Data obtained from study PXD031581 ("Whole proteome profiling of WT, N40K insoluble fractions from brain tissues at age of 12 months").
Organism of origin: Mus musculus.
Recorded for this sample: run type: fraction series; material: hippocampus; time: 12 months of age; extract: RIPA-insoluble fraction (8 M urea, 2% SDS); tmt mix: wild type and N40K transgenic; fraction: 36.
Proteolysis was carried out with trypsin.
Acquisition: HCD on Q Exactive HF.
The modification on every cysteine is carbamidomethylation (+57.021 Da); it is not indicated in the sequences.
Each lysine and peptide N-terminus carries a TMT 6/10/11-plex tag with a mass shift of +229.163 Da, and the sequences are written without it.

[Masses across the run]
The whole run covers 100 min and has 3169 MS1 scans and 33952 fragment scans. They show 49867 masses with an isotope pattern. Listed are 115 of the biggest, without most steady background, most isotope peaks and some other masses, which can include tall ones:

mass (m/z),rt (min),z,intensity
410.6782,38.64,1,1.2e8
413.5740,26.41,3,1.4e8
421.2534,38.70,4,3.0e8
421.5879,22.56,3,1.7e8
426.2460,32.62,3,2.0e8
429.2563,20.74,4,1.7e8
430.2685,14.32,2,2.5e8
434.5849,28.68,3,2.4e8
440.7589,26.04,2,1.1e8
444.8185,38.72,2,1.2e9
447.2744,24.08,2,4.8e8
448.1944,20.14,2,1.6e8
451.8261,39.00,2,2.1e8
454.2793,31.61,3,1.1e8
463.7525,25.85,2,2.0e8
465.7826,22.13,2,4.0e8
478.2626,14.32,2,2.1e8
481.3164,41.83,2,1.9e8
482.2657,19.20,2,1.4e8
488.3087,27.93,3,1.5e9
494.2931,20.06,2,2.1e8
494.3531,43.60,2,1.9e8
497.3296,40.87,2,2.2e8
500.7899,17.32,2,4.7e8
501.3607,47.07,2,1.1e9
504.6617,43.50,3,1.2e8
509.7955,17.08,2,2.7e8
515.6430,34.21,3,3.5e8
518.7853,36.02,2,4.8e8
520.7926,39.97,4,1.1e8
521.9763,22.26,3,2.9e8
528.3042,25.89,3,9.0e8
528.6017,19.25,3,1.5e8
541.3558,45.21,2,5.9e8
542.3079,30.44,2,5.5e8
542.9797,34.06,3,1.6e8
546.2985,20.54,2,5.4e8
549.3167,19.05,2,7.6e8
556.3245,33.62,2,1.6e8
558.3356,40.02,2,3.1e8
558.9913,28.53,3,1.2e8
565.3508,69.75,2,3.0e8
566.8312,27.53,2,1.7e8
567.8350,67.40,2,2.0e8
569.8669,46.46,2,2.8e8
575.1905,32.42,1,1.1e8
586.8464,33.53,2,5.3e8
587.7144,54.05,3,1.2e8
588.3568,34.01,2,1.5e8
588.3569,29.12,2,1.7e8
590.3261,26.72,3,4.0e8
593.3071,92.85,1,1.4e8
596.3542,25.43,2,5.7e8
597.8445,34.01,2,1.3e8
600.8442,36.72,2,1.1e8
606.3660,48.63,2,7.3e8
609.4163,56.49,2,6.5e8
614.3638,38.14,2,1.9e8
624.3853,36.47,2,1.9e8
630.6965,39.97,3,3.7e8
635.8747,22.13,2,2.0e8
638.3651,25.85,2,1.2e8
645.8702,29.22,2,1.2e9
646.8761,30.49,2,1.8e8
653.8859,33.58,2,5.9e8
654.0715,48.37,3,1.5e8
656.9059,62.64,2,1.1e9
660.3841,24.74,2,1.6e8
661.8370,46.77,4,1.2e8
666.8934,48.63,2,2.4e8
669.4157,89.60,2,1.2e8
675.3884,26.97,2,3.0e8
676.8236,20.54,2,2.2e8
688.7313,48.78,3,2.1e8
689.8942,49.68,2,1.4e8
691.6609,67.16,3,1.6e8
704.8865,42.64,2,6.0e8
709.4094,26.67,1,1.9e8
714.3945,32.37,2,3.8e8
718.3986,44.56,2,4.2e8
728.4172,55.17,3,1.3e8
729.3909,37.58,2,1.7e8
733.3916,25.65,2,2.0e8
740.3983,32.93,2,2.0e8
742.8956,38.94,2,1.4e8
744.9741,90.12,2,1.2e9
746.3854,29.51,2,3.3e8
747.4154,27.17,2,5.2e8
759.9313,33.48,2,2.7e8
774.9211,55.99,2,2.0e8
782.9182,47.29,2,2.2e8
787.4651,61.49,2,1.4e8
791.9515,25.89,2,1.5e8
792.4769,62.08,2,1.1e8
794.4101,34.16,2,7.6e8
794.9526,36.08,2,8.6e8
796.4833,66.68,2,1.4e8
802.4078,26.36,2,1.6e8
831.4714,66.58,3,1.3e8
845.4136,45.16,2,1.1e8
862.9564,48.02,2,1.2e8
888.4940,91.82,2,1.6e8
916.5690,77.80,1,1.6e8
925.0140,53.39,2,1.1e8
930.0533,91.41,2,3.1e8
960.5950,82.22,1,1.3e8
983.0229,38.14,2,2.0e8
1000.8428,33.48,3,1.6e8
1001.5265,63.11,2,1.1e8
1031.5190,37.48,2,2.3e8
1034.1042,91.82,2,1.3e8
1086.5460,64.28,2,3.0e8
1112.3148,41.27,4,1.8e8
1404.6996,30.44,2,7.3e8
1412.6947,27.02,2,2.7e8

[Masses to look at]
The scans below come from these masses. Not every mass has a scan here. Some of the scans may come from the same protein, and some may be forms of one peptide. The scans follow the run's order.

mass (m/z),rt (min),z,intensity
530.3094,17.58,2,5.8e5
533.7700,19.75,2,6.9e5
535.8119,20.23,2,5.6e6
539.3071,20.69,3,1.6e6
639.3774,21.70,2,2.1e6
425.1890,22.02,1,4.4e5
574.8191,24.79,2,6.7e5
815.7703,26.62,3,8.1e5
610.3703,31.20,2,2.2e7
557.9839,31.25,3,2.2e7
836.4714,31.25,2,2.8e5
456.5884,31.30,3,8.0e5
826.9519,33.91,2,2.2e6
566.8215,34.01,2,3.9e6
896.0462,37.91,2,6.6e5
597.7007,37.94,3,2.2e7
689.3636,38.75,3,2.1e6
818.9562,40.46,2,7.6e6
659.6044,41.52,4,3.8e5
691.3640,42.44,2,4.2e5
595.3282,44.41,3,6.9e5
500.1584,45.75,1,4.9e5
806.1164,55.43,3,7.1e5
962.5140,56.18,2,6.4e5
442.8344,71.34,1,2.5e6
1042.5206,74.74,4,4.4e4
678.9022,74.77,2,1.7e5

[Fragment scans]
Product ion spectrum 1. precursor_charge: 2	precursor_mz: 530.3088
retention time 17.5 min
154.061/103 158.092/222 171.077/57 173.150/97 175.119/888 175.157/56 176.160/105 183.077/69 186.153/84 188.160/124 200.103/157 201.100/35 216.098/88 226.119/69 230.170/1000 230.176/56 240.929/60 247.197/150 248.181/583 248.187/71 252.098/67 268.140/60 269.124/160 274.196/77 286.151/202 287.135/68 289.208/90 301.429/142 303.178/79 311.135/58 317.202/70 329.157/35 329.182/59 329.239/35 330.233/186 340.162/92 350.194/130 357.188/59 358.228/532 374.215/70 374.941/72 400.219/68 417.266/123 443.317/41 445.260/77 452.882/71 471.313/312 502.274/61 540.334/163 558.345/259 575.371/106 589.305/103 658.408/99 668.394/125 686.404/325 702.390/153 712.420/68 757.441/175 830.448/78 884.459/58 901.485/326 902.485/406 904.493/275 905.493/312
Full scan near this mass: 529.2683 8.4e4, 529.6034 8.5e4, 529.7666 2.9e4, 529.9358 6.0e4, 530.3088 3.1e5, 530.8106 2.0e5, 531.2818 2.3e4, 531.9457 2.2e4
Top candidate: QLSQAQR - 99%
Protein: Tetratricopeptide repeat protein 19, mitochondrial (Ttc19, Q8CC21)
Fragment matches: 175.119 -> y1 | 303.178 -> y2 | 374.215 -> y3 | 502.274 -> y4 | 589.305 -> y5 | 702.390 -> y6 | 358.228 -> b1 | 471.313 -> b2 | 558.345 -> b3 | 686.404 -> b4 | 757.441 -> b5 | 158.092 -> y1-NH3 | 286.151 -> y2-NH3 | 357.188 -> y3-NH3 | 540.334 -> b3-H2O | 668.394 -> b4-H2O | 330.233 -> a1 | 443.317 -> a2 | 658.408 -> a4 | 269.124 -> int. SQA-H2O | 287.135 -> int. SQA | 329.182 -> int. LSQ | 400.219 -> int. LSQA | 230.170 -> whole tag

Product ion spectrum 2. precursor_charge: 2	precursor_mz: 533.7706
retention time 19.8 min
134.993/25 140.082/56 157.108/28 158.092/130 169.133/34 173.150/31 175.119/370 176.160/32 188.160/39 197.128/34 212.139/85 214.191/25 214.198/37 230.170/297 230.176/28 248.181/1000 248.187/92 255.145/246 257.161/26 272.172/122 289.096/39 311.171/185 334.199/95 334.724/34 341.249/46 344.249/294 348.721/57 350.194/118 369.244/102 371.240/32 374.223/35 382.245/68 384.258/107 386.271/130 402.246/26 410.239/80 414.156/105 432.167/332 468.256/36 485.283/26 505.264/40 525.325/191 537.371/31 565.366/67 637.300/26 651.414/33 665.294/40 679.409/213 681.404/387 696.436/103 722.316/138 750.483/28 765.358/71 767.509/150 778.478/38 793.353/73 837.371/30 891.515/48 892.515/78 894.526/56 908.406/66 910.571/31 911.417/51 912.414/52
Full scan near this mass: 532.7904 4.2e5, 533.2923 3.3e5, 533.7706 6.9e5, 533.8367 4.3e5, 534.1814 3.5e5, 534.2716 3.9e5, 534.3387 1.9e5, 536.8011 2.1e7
Top candidate: GSMCGAVR - 90%
Protein: Sialate:O-sulfotransferase 1 (Wscd1, Q80XH4)
Fragment matches: 175.119 -> y1 | 402.246 -> y4 | 374.223 -> b2 | 505.264 -> b3 | 665.294 -> b4 | 722.316 -> b5 | 793.353 -> b6 | 157.108 -> y1-H2O | 158.092 -> y1-NH3 | 257.161 -> y2-NH3 | 637.300 -> a4 | 765.358 -> a6 | 230.170 -> whole tag
Probably mixed in: RPVNVPR [z=2] - 272.172 -> y2 | 371.240 -> y3 | 485.283 -> y4 | 681.404 -> y6 | 696.436 -> b4

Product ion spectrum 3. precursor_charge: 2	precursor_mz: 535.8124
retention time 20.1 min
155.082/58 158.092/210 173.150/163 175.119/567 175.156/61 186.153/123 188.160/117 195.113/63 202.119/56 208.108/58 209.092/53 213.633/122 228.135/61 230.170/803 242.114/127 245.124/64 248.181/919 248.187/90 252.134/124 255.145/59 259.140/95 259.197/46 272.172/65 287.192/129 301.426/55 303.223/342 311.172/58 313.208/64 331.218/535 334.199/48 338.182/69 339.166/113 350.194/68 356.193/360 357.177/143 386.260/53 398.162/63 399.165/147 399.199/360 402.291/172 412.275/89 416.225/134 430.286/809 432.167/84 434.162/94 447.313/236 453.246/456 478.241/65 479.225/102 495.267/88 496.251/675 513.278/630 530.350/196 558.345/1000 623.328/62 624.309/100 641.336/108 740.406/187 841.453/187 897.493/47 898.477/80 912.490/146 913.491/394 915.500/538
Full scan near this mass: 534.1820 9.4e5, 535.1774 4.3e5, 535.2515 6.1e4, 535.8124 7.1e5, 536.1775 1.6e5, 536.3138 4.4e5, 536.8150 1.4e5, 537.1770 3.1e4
Top candidate: TVQPPGSR - 99%
Protein: Gag protein (gag, Q7TQ39)
Fragment matches: 175.119 -> y1 | 416.225 -> y4 | 513.278 -> y5 | 641.336 -> y6 | 740.406 -> y7 | 331.218 -> b1 | 430.286 -> b2 | 558.345 -> b3 | 158.092 -> y1-NH3 | 245.124 -> y2-NH3 | 399.199 -> y4-NH3 | 495.267 -> y5-H2O | 496.251 -> y5-NH3 | 623.328 -> y6-H2O | 624.309 -> y6-NH3 | 412.275 -> b2-H2O | 303.223 -> a1 | 402.291 -> a2 | 530.350 -> a3 | 155.082 -> int. PG | 195.113 -> int. PP | 228.135 -> int. VQ | 242.114 -> int. PGS | 252.134 -> int. PPG | 339.166 -> int. PPGS | 230.170 -> whole tag

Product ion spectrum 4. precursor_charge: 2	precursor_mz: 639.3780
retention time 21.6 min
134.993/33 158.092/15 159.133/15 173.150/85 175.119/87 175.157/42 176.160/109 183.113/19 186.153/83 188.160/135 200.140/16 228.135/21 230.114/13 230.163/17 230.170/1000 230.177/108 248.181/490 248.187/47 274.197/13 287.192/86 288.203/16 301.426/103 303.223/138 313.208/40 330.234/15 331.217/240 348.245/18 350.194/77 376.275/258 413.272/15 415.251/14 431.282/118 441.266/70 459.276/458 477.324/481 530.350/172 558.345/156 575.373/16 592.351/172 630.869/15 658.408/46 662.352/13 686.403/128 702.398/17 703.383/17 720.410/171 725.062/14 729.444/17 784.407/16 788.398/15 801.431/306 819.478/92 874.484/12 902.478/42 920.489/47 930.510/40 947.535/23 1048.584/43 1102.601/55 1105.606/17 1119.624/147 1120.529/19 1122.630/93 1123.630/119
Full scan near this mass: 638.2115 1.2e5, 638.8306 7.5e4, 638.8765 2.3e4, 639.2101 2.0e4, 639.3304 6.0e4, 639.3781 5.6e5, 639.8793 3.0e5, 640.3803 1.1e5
Top candidate: TQVQDTK - 99%
Protein: Striatin-interacting proteins 2 (Strip2, Q8C9H6)
Fragment matches: 376.275 -> y1 | 477.324 -> y2 | 592.351 -> y3 | 720.410 -> y4 | 819.478 -> y5 | 947.535 -> y6 | 331.217 -> b1 | 459.276 -> b2 | 558.345 -> b3 | 686.403 -> b4 | 801.431 -> b5 | 902.478 -> b6 | 702.398 -> y4-H2O | 703.383 -> y4-NH3 | 930.510 -> y6-NH3 | 441.266 -> b2-H2O | 784.407 -> b5-NH3 | 303.223 -> a1 | 431.282 -> a2 | 530.350 -> a3 | 658.408 -> a4 | 874.484 -> a6 | 630.869 -> p-NH3²⁺ | 200.140 -> int. QV-CO | 228.135 -> int. QV | 230.170 -> whole tag

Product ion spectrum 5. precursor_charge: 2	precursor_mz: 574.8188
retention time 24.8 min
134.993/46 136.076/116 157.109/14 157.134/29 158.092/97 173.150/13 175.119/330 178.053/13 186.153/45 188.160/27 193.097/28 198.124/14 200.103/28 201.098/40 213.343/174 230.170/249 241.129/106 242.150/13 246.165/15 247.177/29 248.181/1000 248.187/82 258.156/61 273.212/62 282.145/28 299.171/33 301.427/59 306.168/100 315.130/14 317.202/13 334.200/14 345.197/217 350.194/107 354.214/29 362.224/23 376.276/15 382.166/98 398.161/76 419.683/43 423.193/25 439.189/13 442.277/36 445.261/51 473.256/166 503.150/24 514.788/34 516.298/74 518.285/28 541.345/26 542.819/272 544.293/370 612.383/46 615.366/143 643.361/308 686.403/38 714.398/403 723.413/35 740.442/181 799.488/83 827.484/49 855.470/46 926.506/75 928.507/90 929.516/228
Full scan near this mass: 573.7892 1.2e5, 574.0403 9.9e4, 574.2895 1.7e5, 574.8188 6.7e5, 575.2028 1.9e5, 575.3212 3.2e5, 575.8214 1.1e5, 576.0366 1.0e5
Top candidate: DQAVAIM[+15.9949]R - 99%
Protein: Dipeptidase 1 (Dpep1, P31428)
Fragment matches: 175.119 -> y1 | 345.197 -> b1 | 473.256 -> b2 | 544.293 -> b3 | 643.361 -> b4 | 714.398 -> b5 | 827.484 -> b6 | 157.109 -> y1-H2O | 158.092 -> y1-NH3 | 258.156 -> y2-CH4SO | 442.277 -> y4-CH4SO | 541.345 -> y5-CH4SO | 612.383 -> y6-CH4SO | 740.442 -> y7-CH4SO | 317.202 -> a1 | 445.261 -> a2 | 516.298 -> a3 | 615.366 -> a4 | 686.403 -> a5 | 799.488 -> a6 | 542.819 -> p-CH4SO²⁺ | 242.150 -> int. AVA | 299.171 -> int. QAV | 230.170 -> whole tag

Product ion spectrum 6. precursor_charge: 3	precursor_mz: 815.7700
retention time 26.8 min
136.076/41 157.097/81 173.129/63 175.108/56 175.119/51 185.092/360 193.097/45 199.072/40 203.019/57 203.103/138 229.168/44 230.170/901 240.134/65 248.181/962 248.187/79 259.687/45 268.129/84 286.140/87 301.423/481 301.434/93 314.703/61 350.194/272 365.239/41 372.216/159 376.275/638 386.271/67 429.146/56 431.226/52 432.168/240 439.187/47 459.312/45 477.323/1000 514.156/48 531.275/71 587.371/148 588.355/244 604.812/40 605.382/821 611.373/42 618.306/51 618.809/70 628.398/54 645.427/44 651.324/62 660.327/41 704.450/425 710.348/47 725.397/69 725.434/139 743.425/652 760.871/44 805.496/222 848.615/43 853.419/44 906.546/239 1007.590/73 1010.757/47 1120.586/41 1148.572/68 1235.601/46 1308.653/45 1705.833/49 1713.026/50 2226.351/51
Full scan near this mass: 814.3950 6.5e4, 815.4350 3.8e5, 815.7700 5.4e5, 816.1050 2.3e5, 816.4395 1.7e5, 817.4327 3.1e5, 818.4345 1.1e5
Top candidate: RLEN[+0.9840]GSSSSSTTTTTVQTK selected as M+1 - 90%
Protein: Smoothelin (Smtn, Q921U8)
Fragment matches: 376.275 -> y1 | 477.323 -> y2 | 605.382 -> y3 | 704.450 -> y4 | 805.496 -> y5 | 906.546 -> y6 | 1007.590 -> y7 | 386.271 -> b1 | 628.398 -> b3 | 314.703 -> b3²⁺ | 743.425 -> b4 | 372.216 -> b4²⁺ | 531.275 -> b8²⁺ | 1148.572 -> b9 | 1235.601 -> b10 | 618.306 -> b10²⁺ | 459.312 -> y2-H2O | 587.371 -> y3-H2O | 588.355 -> y3-NH3 | 611.373 -> b3-NH3 | 710.348 -> b12-H2O²⁺ | 760.871 -> b13-H2O²⁺ | 1120.586 -> a9 | 175.108 -> int. TT-CO | 185.092 -> int. TT-H2O | 203.103 -> int. TT | 230.170 -> whole tag | 618.809 -> b10²⁺ M+1

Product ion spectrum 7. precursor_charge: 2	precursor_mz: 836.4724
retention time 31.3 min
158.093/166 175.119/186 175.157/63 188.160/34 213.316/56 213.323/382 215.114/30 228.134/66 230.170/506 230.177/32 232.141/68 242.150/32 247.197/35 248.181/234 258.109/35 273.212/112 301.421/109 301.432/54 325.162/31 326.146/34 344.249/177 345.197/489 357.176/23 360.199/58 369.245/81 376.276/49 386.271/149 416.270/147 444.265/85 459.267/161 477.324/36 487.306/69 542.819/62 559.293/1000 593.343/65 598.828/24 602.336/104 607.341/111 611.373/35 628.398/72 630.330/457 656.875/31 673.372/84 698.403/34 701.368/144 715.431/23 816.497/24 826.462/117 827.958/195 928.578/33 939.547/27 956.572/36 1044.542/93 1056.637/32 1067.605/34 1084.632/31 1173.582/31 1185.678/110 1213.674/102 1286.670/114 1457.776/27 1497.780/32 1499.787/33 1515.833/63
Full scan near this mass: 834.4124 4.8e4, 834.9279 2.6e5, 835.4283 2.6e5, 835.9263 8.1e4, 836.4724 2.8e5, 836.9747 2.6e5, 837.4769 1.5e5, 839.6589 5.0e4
Top candidate: RLESQLQEVQGR - 99%
Protein: Myosin-14 (Myh14, Q6URW6)
Fragment matches: 175.119 -> y1 | 232.141 -> y2 | 360.199 -> y3 | 459.267 -> y4 | 1044.542 -> y9 | 1173.582 -> y10 | 1286.670 -> y11 | 386.271 -> b1 | 628.398 -> b3 | 715.431 -> b4 | 956.572 -> b6 | 1084.632 -> b7 | 542.819 -> b7²⁺ | 1213.674 -> b8 | 607.341 -> b8²⁺ | 656.875 -> b9²⁺ | 158.093 -> y1-NH3 | 215.114 -> y2-NH3 | 611.373 -> b3-NH3 | 698.403 -> b4-NH3 | 826.462 -> b5-NH3 | 939.547 -> b6-NH3 | 1067.605 -> b7-NH3 | 598.828 -> b8-NH3²⁺ | 928.578 -> a6 | 1056.637 -> a7 | 1185.678 -> a8 | 827.958 -> p-NH3²⁺ | 357.176 -> int. QEV | 230.170 -> whole tag

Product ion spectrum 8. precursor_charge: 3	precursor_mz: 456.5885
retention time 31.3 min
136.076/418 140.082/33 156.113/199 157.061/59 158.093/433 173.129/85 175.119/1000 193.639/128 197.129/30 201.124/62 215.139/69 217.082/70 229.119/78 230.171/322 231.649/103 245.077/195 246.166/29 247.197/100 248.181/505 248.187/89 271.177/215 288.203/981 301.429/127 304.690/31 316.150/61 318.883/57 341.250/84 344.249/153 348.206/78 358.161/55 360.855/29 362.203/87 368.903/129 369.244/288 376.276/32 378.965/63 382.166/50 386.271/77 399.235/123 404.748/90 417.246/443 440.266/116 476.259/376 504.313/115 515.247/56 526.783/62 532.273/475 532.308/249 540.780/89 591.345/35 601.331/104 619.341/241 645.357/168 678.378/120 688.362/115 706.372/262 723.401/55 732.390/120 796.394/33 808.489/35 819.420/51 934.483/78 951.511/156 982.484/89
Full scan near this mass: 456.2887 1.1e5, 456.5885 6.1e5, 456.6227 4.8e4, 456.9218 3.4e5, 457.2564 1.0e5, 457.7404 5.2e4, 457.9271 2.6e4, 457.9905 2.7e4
Top candidate: RYSSLDELR - 99%
Protein: Gag protein (gag, Q7TQ39)
Fragment matches: 175.119 -> y1 | 288.203 -> y2 | 417.246 -> y3 | 532.273 -> y4 | 645.357 -> y5 | 732.390 -> y6 | 819.420 -> y7 | 982.484 -> y8 | 386.271 -> b1 | 193.639 -> b1²⁺ | 723.401 -> b4 | 362.203 -> b4²⁺ | 951.511 -> b6 | 476.259 -> b6²⁺ | 540.780 -> b7²⁺ | 158.093 -> y1-NH3 | 271.177 -> y2-NH3 | 399.235 -> y3-H2O | 515.247 -> y4-NH3 | 532.308 -> b2-NH3 | 619.341 -> b3-NH3 | 706.372 -> b4-NH3 | 934.483 -> b6-NH3 | 173.129 -> int. SL-CO | 201.124 -> int. SL | 217.082 -> int. DE-CO | 229.119 -> int. LD | 245.077 -> int. DE | 316.150 -> int. SLD | 358.161 -> int. LDE | 136.076 -> imm. Y | 230.171 -> whole tag

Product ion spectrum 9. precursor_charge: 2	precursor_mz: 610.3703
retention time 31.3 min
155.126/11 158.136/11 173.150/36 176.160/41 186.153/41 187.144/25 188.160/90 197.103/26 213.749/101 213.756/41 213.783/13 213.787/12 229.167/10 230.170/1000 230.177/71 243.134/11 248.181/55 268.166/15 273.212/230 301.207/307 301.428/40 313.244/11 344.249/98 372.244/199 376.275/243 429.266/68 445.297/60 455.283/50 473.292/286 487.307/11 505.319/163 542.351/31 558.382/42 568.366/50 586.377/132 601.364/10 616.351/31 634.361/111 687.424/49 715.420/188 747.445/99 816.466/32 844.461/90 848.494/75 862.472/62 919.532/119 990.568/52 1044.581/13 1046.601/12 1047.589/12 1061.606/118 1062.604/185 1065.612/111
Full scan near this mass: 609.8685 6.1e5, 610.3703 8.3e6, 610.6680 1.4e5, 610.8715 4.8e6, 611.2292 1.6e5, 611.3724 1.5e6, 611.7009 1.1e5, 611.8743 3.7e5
Top candidate: AATLEEK - 99%
Protein: Myosin-14 (Myh14, Q6URW6)
Fragment matches: 376.275 -> y1 | 505.319 -> y2 | 634.361 -> y3 | 747.445 -> y4 | 848.494 -> y5 | 919.532 -> y6 | 301.207 -> b1 | 372.244 -> b2 | 473.292 -> b3 | 586.377 -> b4 | 715.420 -> b5 | 844.461 -> b6 | 487.307 -> y2-H2O | 616.351 -> y3-H2O | 455.283 -> b3-H2O | 568.366 -> b4-H2O | 273.212 -> a1 | 344.249 -> a2 | 445.297 -> a3 | 558.382 -> a4 | 687.424 -> a5 | 816.466 -> a6 | 601.364 -> p-H2O²⁺ | 243.134 -> int. LE | 230.170 -> whole tag

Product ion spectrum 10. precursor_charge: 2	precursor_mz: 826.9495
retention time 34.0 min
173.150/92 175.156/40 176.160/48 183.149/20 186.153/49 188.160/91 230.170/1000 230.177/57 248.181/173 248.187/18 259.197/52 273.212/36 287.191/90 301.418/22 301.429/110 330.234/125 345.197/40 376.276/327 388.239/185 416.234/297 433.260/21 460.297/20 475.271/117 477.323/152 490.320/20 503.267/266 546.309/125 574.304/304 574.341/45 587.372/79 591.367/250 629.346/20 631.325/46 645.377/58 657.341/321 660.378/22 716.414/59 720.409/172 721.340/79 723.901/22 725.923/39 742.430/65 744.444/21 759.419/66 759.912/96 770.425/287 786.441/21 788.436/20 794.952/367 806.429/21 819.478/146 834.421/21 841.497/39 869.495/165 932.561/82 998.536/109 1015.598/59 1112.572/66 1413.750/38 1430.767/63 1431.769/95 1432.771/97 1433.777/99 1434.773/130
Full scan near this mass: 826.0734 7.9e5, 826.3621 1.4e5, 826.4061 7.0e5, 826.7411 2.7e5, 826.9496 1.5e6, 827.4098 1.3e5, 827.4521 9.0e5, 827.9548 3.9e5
Top candidate: GESAM[+15.9949]LVENTK - 99%
Protein: Reticulon-4 (Rtn4, Q99P72)
Fragment matches: 376.276 -> y1 | 477.323 -> y2 | 591.367 -> y3 | 720.409 -> y4 | 819.478 -> y5 | 932.561 -> y6 | 287.191 -> b1 | 416.234 -> b2 | 503.267 -> b3 | 574.304 -> b4 | 721.340 -> b5 | 834.421 -> b6 | 460.297 -> y2-NH3 | 574.341 -> y3-NH3 | 1015.598 -> y7-CH4SO | 657.341 -> b5-CH4SO | 770.425 -> b6-CH4SO | 869.495 -> b7-CH4SO | 998.536 -> b8-CH4SO | 1112.572 -> b9-CH4SO | 259.197 -> a1 | 388.239 -> a2 | 475.271 -> a3 | 546.309 -> a4 | 806.429 -> a6 | 794.952 -> p-CH4SO²⁺ | 230.170 -> whole tag

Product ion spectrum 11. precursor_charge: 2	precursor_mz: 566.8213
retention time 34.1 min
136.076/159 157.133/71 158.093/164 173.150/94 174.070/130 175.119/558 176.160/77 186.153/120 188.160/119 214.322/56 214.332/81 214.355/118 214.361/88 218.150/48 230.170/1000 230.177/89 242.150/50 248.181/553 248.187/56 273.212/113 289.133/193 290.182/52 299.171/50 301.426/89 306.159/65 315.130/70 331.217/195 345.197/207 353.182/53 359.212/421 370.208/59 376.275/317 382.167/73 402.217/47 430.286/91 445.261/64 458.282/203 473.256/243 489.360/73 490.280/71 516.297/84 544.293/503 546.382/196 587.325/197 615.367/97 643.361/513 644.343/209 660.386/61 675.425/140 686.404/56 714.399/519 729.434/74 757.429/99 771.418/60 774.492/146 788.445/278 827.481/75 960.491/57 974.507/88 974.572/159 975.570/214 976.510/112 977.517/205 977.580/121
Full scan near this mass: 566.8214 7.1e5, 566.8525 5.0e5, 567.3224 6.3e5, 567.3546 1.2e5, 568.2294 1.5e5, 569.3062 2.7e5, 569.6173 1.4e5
Against scan 5, this peptide measures about 16.00 Da lighter. Recurring here: scan 5's b1, b2, b3, b4, b5, b6 and y1.
Top candidate: DQAVAIMR - 99%
Protein: Dipeptidase 1 (Dpep1, P31428)
Fragment matches: 175.119 -> y1 | 306.159 -> y2 | 490.280 -> y4 | 660.386 -> y6 | 788.445 -> y7 | 345.197 -> b1 | 473.256 -> b2 | 544.293 -> b3 | 643.361 -> b4 | 714.399 -> b5 | 827.481 -> b6 | 158.093 -> y1-NH3 | 289.133 -> y2-NH3 | 402.217 -> y3-NH3 | 771.418 -> y7-NH3 | 445.261 -> a2 | 516.297 -> a3 | 615.367 -> a4 | 686.404 -> a5 | 242.150 -> int. AVA | 299.171 -> int. QAV | 370.208 -> int. QAVA | 230.170 -> whole tag

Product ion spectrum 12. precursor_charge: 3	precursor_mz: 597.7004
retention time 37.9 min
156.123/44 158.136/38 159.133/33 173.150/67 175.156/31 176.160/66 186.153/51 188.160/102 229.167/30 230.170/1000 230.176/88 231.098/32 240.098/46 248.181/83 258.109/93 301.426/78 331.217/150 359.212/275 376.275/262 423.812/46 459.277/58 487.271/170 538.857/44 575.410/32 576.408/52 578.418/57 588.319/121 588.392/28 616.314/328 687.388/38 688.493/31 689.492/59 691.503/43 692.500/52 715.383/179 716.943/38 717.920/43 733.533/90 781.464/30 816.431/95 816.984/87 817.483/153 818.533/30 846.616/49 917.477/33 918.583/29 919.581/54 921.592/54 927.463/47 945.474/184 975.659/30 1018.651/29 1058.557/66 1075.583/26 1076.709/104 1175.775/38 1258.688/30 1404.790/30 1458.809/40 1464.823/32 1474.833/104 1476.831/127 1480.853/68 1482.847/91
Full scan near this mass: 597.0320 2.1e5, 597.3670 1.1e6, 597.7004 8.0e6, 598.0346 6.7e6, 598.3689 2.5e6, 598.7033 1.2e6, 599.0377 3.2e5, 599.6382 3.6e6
Top candidate: EQEVTELKK - 99%
Protein: Myosin-14 (Myh14, Q6URW6)
Fragment matches: 376.275 -> y1 | 733.533 -> y2 | 846.616 -> y3 | 423.812 -> y3²⁺ | 975.659 -> y4 | 1076.709 -> y5 | 538.857 -> y5²⁺ | 1175.775 -> y6 | 588.392 -> y6²⁺ | 716.943 -> y8²⁺ | 359.212 -> b1 | 487.271 -> b2 | 616.314 -> b3 | 715.383 -> b4 | 816.431 -> b5 | 945.474 -> b6 | 1058.557 -> b7 | 927.463 -> b6-H2O | 331.217 -> a1 | 459.277 -> a2 | 588.319 -> a3 | 687.388 -> a4 | 917.477 -> a6 | 231.098 -> int. TE | 240.098 -> int. QE-H2O | 258.109 -> int. QE | 230.170 -> whole tag

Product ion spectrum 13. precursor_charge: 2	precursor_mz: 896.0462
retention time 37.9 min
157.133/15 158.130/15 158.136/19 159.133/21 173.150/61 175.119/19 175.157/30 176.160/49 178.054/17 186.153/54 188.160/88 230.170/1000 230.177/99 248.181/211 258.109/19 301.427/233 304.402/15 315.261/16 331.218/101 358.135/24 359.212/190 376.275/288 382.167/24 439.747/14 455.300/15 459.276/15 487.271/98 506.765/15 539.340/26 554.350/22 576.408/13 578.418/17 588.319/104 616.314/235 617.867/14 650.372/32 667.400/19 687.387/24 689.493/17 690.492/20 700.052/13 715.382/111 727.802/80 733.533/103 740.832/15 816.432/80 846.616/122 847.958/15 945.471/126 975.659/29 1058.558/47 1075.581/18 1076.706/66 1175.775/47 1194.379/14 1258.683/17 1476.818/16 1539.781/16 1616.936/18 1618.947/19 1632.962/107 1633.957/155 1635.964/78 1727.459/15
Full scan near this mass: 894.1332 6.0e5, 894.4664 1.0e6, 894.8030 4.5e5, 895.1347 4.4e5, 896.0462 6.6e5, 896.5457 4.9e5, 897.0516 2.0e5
Same neutral mass as scan 12, at another charge and at about the same time. Recurring here: scan 12's b6, b7, y1, y2, y3, y4, y5 and y6.
Top candidate: EQEVTELKK - 99%
Protein: Myosin-14 (Myh14, Q6URW6)
Fragment matches: 376.275 -> y1 | 733.533 -> y2 | 846.616 -> y3 | 975.659 -> y4 | 1076.706 -> y5 | 1175.775 -> y6 | 359.212 -> b1 | 487.271 -> b2 | 616.314 -> b3 | 715.382 -> b4 | 816.432 -> b5 | 945.471 -> b6 | 1058.558 -> b7 | 331.218 -> a1 | 459.276 -> a2 | 588.319 -> a3 | 687.387 -> a4 | 230.170 -> whole tag

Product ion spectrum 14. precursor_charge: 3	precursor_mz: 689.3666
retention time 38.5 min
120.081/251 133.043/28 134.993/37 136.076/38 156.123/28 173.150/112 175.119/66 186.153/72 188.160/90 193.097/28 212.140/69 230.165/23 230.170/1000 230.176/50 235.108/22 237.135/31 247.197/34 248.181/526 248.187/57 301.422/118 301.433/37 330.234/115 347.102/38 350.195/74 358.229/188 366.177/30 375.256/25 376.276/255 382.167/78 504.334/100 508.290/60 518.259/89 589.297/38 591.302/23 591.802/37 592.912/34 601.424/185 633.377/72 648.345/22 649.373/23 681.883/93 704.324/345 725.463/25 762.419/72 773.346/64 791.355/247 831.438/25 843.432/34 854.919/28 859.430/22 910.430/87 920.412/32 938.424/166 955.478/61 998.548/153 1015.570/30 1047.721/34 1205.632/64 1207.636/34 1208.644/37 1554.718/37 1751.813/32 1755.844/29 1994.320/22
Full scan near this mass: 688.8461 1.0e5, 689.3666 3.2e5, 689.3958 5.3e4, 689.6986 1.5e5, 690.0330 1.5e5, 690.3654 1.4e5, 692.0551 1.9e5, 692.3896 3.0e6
Top candidate: QCADSFIPREEQK - 99%
Protein: Gag protein (gag, Q7TQ39)
Fragment matches: 376.276 -> y1 | 504.334 -> y2 | 633.377 -> y3 | 762.419 -> y4 | 1015.570 -> y6 | 508.290 -> y6²⁺ | 681.883 -> y9²⁺ | 358.229 -> b1 | 518.259 -> b2 | 589.297 -> b3 | 704.324 -> b4 | 791.355 -> b5 | 938.424 -> b6 | 998.548 -> y6-NH3 | 773.346 -> b5-H2O | 920.412 -> b6-H2O | 330.234 -> a1 | 910.430 -> a6 | 235.108 -> int. SF | 347.102 -> int. CAD | 120.081 -> imm. F | 133.043 -> imm. C(cam) | 230.170 -> whole tag

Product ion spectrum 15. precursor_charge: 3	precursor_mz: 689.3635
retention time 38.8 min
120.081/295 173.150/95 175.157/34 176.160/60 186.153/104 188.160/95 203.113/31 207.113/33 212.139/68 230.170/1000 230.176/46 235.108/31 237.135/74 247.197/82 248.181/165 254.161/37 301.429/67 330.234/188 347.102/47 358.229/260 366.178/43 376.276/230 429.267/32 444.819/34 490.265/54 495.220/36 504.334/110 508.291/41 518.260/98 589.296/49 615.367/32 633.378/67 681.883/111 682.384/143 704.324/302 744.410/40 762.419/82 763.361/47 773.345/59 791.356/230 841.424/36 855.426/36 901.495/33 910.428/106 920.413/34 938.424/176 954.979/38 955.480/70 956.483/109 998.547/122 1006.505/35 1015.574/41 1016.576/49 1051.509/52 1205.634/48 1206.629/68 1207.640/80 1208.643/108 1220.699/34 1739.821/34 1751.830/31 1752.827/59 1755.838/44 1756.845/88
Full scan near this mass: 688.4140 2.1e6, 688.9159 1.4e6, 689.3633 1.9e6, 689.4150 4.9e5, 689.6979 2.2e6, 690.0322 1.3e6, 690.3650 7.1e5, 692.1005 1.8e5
Same precursor as scan 14 and at about the same time. The peaks in common include that scan's b6, y1, y2, y3, y4, y6, y6²⁺ and y9²⁺.
Top candidate: QCADSFIPREEQK - 99%
Protein: Gag protein (gag, Q7TQ39)
Fragment matches: 376.276 -> y1 | 504.334 -> y2 | 633.378 -> y3 | 762.419 -> y4 | 1015.574 -> y6 | 508.291 -> y6²⁺ | 681.883 -> y9²⁺ | 358.229 -> b1 | 518.260 -> b2 | 589.296 -> b3 | 704.324 -> b4 | 791.356 -> b5 | 938.424 -> b6 | 1051.509 -> b7 | 615.367 -> y3-H2O | 744.410 -> y4-H2O | 901.495 -> y5-NH3 | 998.547 -> y6-NH3 | 773.345 -> b5-H2O | 920.413 -> b6-H2O | 330.234 -> a1 | 490.265 -> a2 | 763.361 -> a5 | 910.428 -> a6 | 207.113 -> int. SF-CO | 235.108 -> int. SF | 254.161 -> int. PR | 347.102 -> int. CAD | 120.081 -> imm. F | 230.170 -> whole tag | 682.384 -> y9²⁺ M+1 | 1016.576 -> y6 M+1

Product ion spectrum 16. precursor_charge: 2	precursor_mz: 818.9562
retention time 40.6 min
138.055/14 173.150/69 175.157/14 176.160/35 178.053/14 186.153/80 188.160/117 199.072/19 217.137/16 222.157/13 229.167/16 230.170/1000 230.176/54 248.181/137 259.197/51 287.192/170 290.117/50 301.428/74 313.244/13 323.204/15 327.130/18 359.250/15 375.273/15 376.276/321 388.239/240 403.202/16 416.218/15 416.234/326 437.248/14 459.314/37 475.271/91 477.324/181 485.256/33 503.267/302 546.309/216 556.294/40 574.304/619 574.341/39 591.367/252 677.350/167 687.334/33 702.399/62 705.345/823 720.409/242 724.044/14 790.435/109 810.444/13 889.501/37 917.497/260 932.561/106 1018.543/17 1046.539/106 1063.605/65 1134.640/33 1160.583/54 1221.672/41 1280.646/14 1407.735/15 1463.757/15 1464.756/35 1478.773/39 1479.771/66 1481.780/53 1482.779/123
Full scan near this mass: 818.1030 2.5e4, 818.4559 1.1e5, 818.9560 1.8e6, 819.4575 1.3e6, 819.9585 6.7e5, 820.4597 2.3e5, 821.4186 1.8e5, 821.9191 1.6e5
Against scan 10, the neutral mass is about 15.99 Da lighter. Shared peaks include that scan's b2, b3, b4, y1, y2, y3, y4 and y6. Shifted by that mass: that scan's b5 to 705.345.
Top candidate: GESAMLVENTK - 99%
Protein: Reticulon-4 (Rtn4, Q99P72)
Fragment matches: 376.276 -> y1 | 477.324 -> y2 | 591.367 -> y3 | 720.409 -> y4 | 932.561 -> y6 | 1063.605 -> y7 | 1134.640 -> y8 | 1221.672 -> y9 | 287.192 -> b1 | 416.234 -> b2 | 503.267 -> b3 | 574.304 -> b4 | 705.345 -> b5 | 917.497 -> b7 | 1046.539 -> b8 | 1160.583 -> b9 | 359.250 -> y1-NH3 | 459.314 -> y2-H2O | 574.341 -> y3-NH3 | 702.399 -> y4-H2O | 485.256 -> b3-H2O | 556.294 -> b4-H2O | 687.334 -> b5-H2O | 259.197 -> a1 | 388.239 -> a2 | 475.271 -> a3 | 546.309 -> a4 | 677.350 -> a5 | 889.501 -> a7 | 1018.543 -> a8 | 810.444 -> p-NH3²⁺ | 290.117 -> int. SAM | 403.202 -> int. SAML | 230.170 -> whole tag

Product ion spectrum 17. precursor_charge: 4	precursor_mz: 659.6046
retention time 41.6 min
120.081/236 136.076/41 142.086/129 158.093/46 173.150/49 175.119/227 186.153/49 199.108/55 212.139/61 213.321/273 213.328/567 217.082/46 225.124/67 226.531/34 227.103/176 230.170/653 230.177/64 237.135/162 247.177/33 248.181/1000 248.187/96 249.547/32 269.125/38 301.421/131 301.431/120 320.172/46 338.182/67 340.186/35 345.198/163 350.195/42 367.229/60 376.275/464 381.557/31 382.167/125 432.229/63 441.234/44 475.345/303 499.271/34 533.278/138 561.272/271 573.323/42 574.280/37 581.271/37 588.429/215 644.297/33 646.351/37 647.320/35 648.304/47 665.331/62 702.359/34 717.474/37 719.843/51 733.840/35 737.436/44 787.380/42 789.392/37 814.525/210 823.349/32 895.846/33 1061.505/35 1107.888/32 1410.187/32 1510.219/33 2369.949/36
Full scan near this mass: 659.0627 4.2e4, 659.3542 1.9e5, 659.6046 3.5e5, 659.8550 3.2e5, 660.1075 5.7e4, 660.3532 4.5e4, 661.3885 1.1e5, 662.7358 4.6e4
Top candidate: DSESRNENASFPRTPELVK selected as M+1 - 99%
Protein: Reticulon-4 (Rtn4, Q99P72)
Fragment matches: 376.275 -> y1 | 475.345 -> y2 | 588.429 -> y3 | 717.474 -> y4 | 814.525 -> y5 | 737.436 -> y11²⁺ | 345.198 -> b1 | 432.229 -> b2 | 561.272 -> b3 | 648.304 -> b4 | 581.271 -> b8²⁺ | 733.840 -> b11²⁺ | 787.380 -> b5-NH3 | 533.278 -> a3 | 340.186 -> int. PEL | 441.234 -> int. TPEL | 120.081 -> imm. F | 230.170 -> whole tag

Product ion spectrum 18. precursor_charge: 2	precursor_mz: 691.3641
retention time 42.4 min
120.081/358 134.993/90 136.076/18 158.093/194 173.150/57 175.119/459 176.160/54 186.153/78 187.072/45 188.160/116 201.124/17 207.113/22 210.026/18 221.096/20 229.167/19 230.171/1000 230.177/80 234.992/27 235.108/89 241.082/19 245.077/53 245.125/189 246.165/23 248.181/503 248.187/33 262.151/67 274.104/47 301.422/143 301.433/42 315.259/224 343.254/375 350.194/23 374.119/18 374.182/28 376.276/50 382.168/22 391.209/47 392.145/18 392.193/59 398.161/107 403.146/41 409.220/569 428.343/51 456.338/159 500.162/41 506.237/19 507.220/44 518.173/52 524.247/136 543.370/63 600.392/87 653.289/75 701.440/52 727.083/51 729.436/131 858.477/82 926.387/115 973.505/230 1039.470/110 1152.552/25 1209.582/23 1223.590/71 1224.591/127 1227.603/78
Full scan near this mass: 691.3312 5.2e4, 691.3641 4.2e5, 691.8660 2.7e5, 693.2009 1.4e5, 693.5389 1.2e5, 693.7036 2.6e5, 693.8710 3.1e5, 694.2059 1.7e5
Top candidate: LISGEEDFSR - 99%
Protein: DCN1-like protein 5 (Dcun1d5, Q9CXV9)
Fragment matches: 175.119 -> y1 | 262.151 -> y2 | 409.220 -> y3 | 524.247 -> y4 | 653.289 -> y5 | 926.387 -> y8 | 1039.470 -> y9 | 343.254 -> b1 | 456.338 -> b2 | 543.370 -> b3 | 600.392 -> b4 | 729.436 -> b5 | 858.477 -> b6 | 973.505 -> b7 | 158.093 -> y1-NH3 | 245.125 -> y2-NH3 | 391.209 -> y3-H2O | 392.193 -> y3-NH3 | 506.237 -> y4-H2O | 507.220 -> y4-NH3 | 315.259 -> a1 | 428.343 -> a2 | 701.440 -> a5 | 187.072 -> int. GE | 201.124 -> int. IS | 207.113 -> int. FS-CO | 235.108 -> int. FS | 245.077 -> int. ED | 274.104 -> int. SGE | 374.119 -> int. EED | 392.145 -> int. EDF | 403.146 -> int. SGEE | 120.081 -> imm. F | 230.171 -> whole tag

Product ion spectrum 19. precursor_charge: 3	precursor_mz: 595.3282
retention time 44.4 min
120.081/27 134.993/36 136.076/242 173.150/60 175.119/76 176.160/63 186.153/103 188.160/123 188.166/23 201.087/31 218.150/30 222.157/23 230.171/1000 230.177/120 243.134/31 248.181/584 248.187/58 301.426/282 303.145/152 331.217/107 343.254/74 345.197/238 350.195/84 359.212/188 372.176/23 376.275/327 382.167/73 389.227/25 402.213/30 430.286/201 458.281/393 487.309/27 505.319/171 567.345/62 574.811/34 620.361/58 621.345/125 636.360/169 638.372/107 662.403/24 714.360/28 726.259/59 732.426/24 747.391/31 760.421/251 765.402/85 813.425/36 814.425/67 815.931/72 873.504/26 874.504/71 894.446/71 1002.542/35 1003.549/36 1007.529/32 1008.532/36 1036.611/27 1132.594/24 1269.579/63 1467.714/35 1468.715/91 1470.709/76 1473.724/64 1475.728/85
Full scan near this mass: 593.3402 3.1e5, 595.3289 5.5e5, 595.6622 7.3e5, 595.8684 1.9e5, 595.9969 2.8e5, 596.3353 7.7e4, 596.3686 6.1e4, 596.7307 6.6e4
Top candidate: EVYRLEEMEK - 99%
Protein: Cap-specific mRNA (nucleoside-2'-O-)-methyltransferase 1 (Cmtr1, Q9DBC3)
Fragment matches: 376.275 -> y1 | 505.319 -> y2 | 636.360 -> y3 | 765.402 -> y4 | 894.446 -> y5 | 1007.529 -> y6 | 359.212 -> b1 | 458.281 -> b2 | 621.345 -> b3 | 389.227 -> b4²⁺ | 574.811 -> b7²⁺ | 487.309 -> y2-H2O | 747.391 -> y4-H2O | 760.421 -> b4-NH3 | 873.504 -> b5-NH3 | 1002.542 -> b6-NH3 | 331.217 -> a1 | 430.286 -> a2 | 372.176 -> int. LEE | 136.076 -> imm. Y | 230.171 -> whole tag | 1003.549 -> b6-NH3 M+1 | 1008.532 -> y6 M+1

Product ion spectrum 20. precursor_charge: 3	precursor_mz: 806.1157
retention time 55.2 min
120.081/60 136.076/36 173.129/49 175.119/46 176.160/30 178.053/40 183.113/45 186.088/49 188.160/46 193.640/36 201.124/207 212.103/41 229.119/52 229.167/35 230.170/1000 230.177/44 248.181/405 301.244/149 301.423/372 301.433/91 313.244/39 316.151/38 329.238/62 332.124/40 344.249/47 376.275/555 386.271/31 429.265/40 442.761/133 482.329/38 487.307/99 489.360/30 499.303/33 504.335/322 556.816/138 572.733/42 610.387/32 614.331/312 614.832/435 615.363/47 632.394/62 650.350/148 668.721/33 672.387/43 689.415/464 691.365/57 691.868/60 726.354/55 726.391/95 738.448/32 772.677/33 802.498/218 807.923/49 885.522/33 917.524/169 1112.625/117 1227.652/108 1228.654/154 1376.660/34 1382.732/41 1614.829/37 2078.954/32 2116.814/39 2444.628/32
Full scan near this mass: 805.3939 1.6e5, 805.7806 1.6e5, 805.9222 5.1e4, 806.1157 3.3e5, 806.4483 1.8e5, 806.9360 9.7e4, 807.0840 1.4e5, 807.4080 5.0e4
Top candidate: RLQQELDDATVDLGQQK selected as M+1 - 99%
Protein: Myosin-14 (Myh14, Q6URW6)
Fragment matches: 376.275 -> y1 | 504.335 -> y2 | 632.394 -> y3 | 689.415 -> y4 | 802.498 -> y5 | 917.524 -> y6 | 386.271 -> b1 | 193.640 -> b1²⁺ | 442.761 -> b5²⁺ | 499.303 -> b6²⁺ | 1112.625 -> b7 | 556.816 -> b7²⁺ | 1227.652 -> b8 | 614.331 -> b8²⁺ | 487.307 -> y2-NH3 | 615.363 -> y3-NH3 | 672.387 -> y4-NH3 | 482.329 -> b2-NH3 | 610.387 -> b3-NH3 | 738.448 -> b4-NH3 | 691.365 -> b10-H2O²⁺ | 173.129 -> int. TV-CO | 183.113 -> int. TV-H2O | 186.088 -> int. GQ | 201.124 -> int. TV | 229.119 -> int. LD | 316.151 -> int. TVD | 230.170 -> whole tag | 614.832 -> b8²⁺ M+1 | 691.868 -> b10-H2O²⁺ M+1 | 1228.654 -> b8 M+1

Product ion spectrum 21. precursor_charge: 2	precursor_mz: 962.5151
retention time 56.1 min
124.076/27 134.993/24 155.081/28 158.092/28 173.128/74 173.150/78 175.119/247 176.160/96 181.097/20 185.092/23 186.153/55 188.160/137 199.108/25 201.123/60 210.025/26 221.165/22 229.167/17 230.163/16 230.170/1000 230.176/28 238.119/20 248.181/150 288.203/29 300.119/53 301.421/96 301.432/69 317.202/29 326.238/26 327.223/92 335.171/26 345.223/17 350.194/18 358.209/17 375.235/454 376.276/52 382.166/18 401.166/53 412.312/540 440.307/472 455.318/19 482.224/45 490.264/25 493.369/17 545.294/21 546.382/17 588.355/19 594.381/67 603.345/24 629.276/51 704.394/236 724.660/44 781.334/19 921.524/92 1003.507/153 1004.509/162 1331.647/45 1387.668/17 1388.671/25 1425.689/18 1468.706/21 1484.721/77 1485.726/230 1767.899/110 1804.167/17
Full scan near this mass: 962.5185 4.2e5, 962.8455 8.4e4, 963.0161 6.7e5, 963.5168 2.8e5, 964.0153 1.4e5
Top candidate: PLPGPTEPSDTLDSIR - 99%
Protein: Smoothelin (Smtn, Q921U8)
Fragment matches: 175.119 -> y1 | 288.203 -> y2 | 375.235 -> y3 | 490.264 -> y4 | 603.345 -> y5 | 704.394 -> y6 | 1003.507 -> y9 | 1387.668 -> y13 | 1484.721 -> y14 | 327.223 -> b1 | 440.307 -> b2 | 594.381 -> b4 | 921.524 -> b7 | 158.092 -> y1-NH3 | 358.209 -> y3-NH3 | 412.312 -> a2 | 155.081 -> int. PG | 173.128 -> int. SI-CO | 181.097 -> int. PT-H2O | 185.092 -> int. PS | 199.108 -> int. PT | 201.123 -> int. SI | 300.119 -> int. PSD | 401.166 -> int. PSDT | 482.224 -> int. PGPTE | 629.276 -> int. PSDTLD | 230.170 -> whole tag | 1004.509 -> y9 M+1 | 1388.671 -> y13 M+1

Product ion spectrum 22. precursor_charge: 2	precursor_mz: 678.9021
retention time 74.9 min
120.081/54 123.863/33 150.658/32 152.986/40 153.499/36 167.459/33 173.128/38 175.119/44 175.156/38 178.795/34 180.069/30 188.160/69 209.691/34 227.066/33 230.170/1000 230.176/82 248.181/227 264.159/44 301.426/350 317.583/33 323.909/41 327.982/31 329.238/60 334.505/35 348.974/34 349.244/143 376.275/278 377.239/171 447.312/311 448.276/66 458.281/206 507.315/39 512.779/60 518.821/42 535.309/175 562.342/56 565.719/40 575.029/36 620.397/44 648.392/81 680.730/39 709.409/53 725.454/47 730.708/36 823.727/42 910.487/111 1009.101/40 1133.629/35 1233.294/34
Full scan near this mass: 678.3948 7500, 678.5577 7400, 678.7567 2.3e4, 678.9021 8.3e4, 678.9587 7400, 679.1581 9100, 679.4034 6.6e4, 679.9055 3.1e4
Top candidate: FASLFDAK - 99%
Protein: Nuclear receptor subfamily 1 group D member 2 (Nr1d2, Q60674)
Fragment matches: 376.275 -> y1 | 447.312 -> y2 | 562.342 -> y3 | 709.409 -> y4 | 377.239 -> b1 | 448.276 -> b2 | 535.309 -> b3 | 648.392 -> b4 | 910.487 -> b6 | 349.244 -> a1 | 507.315 -> a3 | 620.397 -> a4 | 120.081 -> imm. F | 230.170 -> whole tag

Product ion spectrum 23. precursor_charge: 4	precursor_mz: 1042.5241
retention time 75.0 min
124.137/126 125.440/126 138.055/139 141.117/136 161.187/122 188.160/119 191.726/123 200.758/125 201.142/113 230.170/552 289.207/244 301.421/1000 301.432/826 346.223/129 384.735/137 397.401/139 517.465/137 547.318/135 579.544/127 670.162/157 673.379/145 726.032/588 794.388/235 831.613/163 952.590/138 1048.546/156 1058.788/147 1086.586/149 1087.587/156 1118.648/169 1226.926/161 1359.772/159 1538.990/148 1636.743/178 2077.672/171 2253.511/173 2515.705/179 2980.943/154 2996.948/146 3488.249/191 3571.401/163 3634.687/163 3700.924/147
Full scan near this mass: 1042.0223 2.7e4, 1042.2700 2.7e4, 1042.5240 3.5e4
Top candidate: no peptide assigned

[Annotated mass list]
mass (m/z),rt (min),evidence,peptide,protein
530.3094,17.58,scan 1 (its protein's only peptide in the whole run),QLSQAQR,Ttc19 (rests on one peptide)
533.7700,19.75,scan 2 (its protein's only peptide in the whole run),GSMCGAVR,Wscd1 (rests on one peptide)
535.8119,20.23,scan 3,TVQPPGSR,gag
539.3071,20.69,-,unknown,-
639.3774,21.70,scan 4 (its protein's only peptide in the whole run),TQVQDTK,Strip2 (rests on one peptide)
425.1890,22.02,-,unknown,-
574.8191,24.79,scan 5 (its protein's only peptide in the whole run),DQAVAIM[+15.9949]R,Dpep1 (rests on one peptide)
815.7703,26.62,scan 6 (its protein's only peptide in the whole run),RLEN[+0.9840]GSSSSSTTTTTVQTK selected as M+1,Smtn (rests on one peptide)
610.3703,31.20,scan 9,AATLEEK,Myh14
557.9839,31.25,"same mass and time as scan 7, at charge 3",RLESQLQEVQGR,Myh14
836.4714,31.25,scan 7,RLESQLQEVQGR,Myh14
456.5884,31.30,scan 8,RYSSLDELR,gag
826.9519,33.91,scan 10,GESAM[+15.9949]LVENTK,Rtn4
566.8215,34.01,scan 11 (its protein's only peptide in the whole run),DQAVAIMR,Dpep1 (rests on one peptide)
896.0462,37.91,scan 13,EQEVTELKK,Myh14
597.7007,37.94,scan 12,EQEVTELKK,Myh14
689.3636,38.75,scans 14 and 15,QCADSFIPREEQK,gag
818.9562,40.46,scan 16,GESAMLVENTK,Rtn4
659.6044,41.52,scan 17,DSESRNENASFPRTPELVK selected as M+1,Rtn4
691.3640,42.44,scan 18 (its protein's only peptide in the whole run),LISGEEDFSR,Dcun1d5 (rests on one peptide)
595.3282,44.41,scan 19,EVYRLEEMEK,Cmtr1
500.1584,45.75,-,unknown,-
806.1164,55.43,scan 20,RLQQELDDATVDLGQQK selected as M+1,Myh14
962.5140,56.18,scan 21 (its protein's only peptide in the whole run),PLPGPTEPSDTLDSIR,Smtn (rests on one peptide)
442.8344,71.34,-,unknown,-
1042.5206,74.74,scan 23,unknown,-
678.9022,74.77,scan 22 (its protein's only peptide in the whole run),FASLFDAK,Nr1d2 (rests on one peptide)

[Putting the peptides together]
- Scans 3, 8, 14 and 15: 3 peptides of Gag protein (gag, Q7TQ39). These scans cover residues 112-120, 166-173 and 218-230 of its 586 residues.
- Scans 6 and 21: 2 peptides of Smoothelin (Smtn, Q921U8). These scans cover residues 265-280 and 692-710 of its 923 residues.
- Scans 7, 9, 12, 13 and 20: 4 peptides of Myosin-14 (Myh14, Q6URW6). These scans cover residues 1194-1202, 1277-1288, 1445-1461 and 1746-1752 of its 2000 residues.
- Scans 10, 16 and 17: 2 peptides of Reticulon-4 (Rtn4, Q99P72). These scans cover residues 294-304 and 417-435 of its 1162 residues.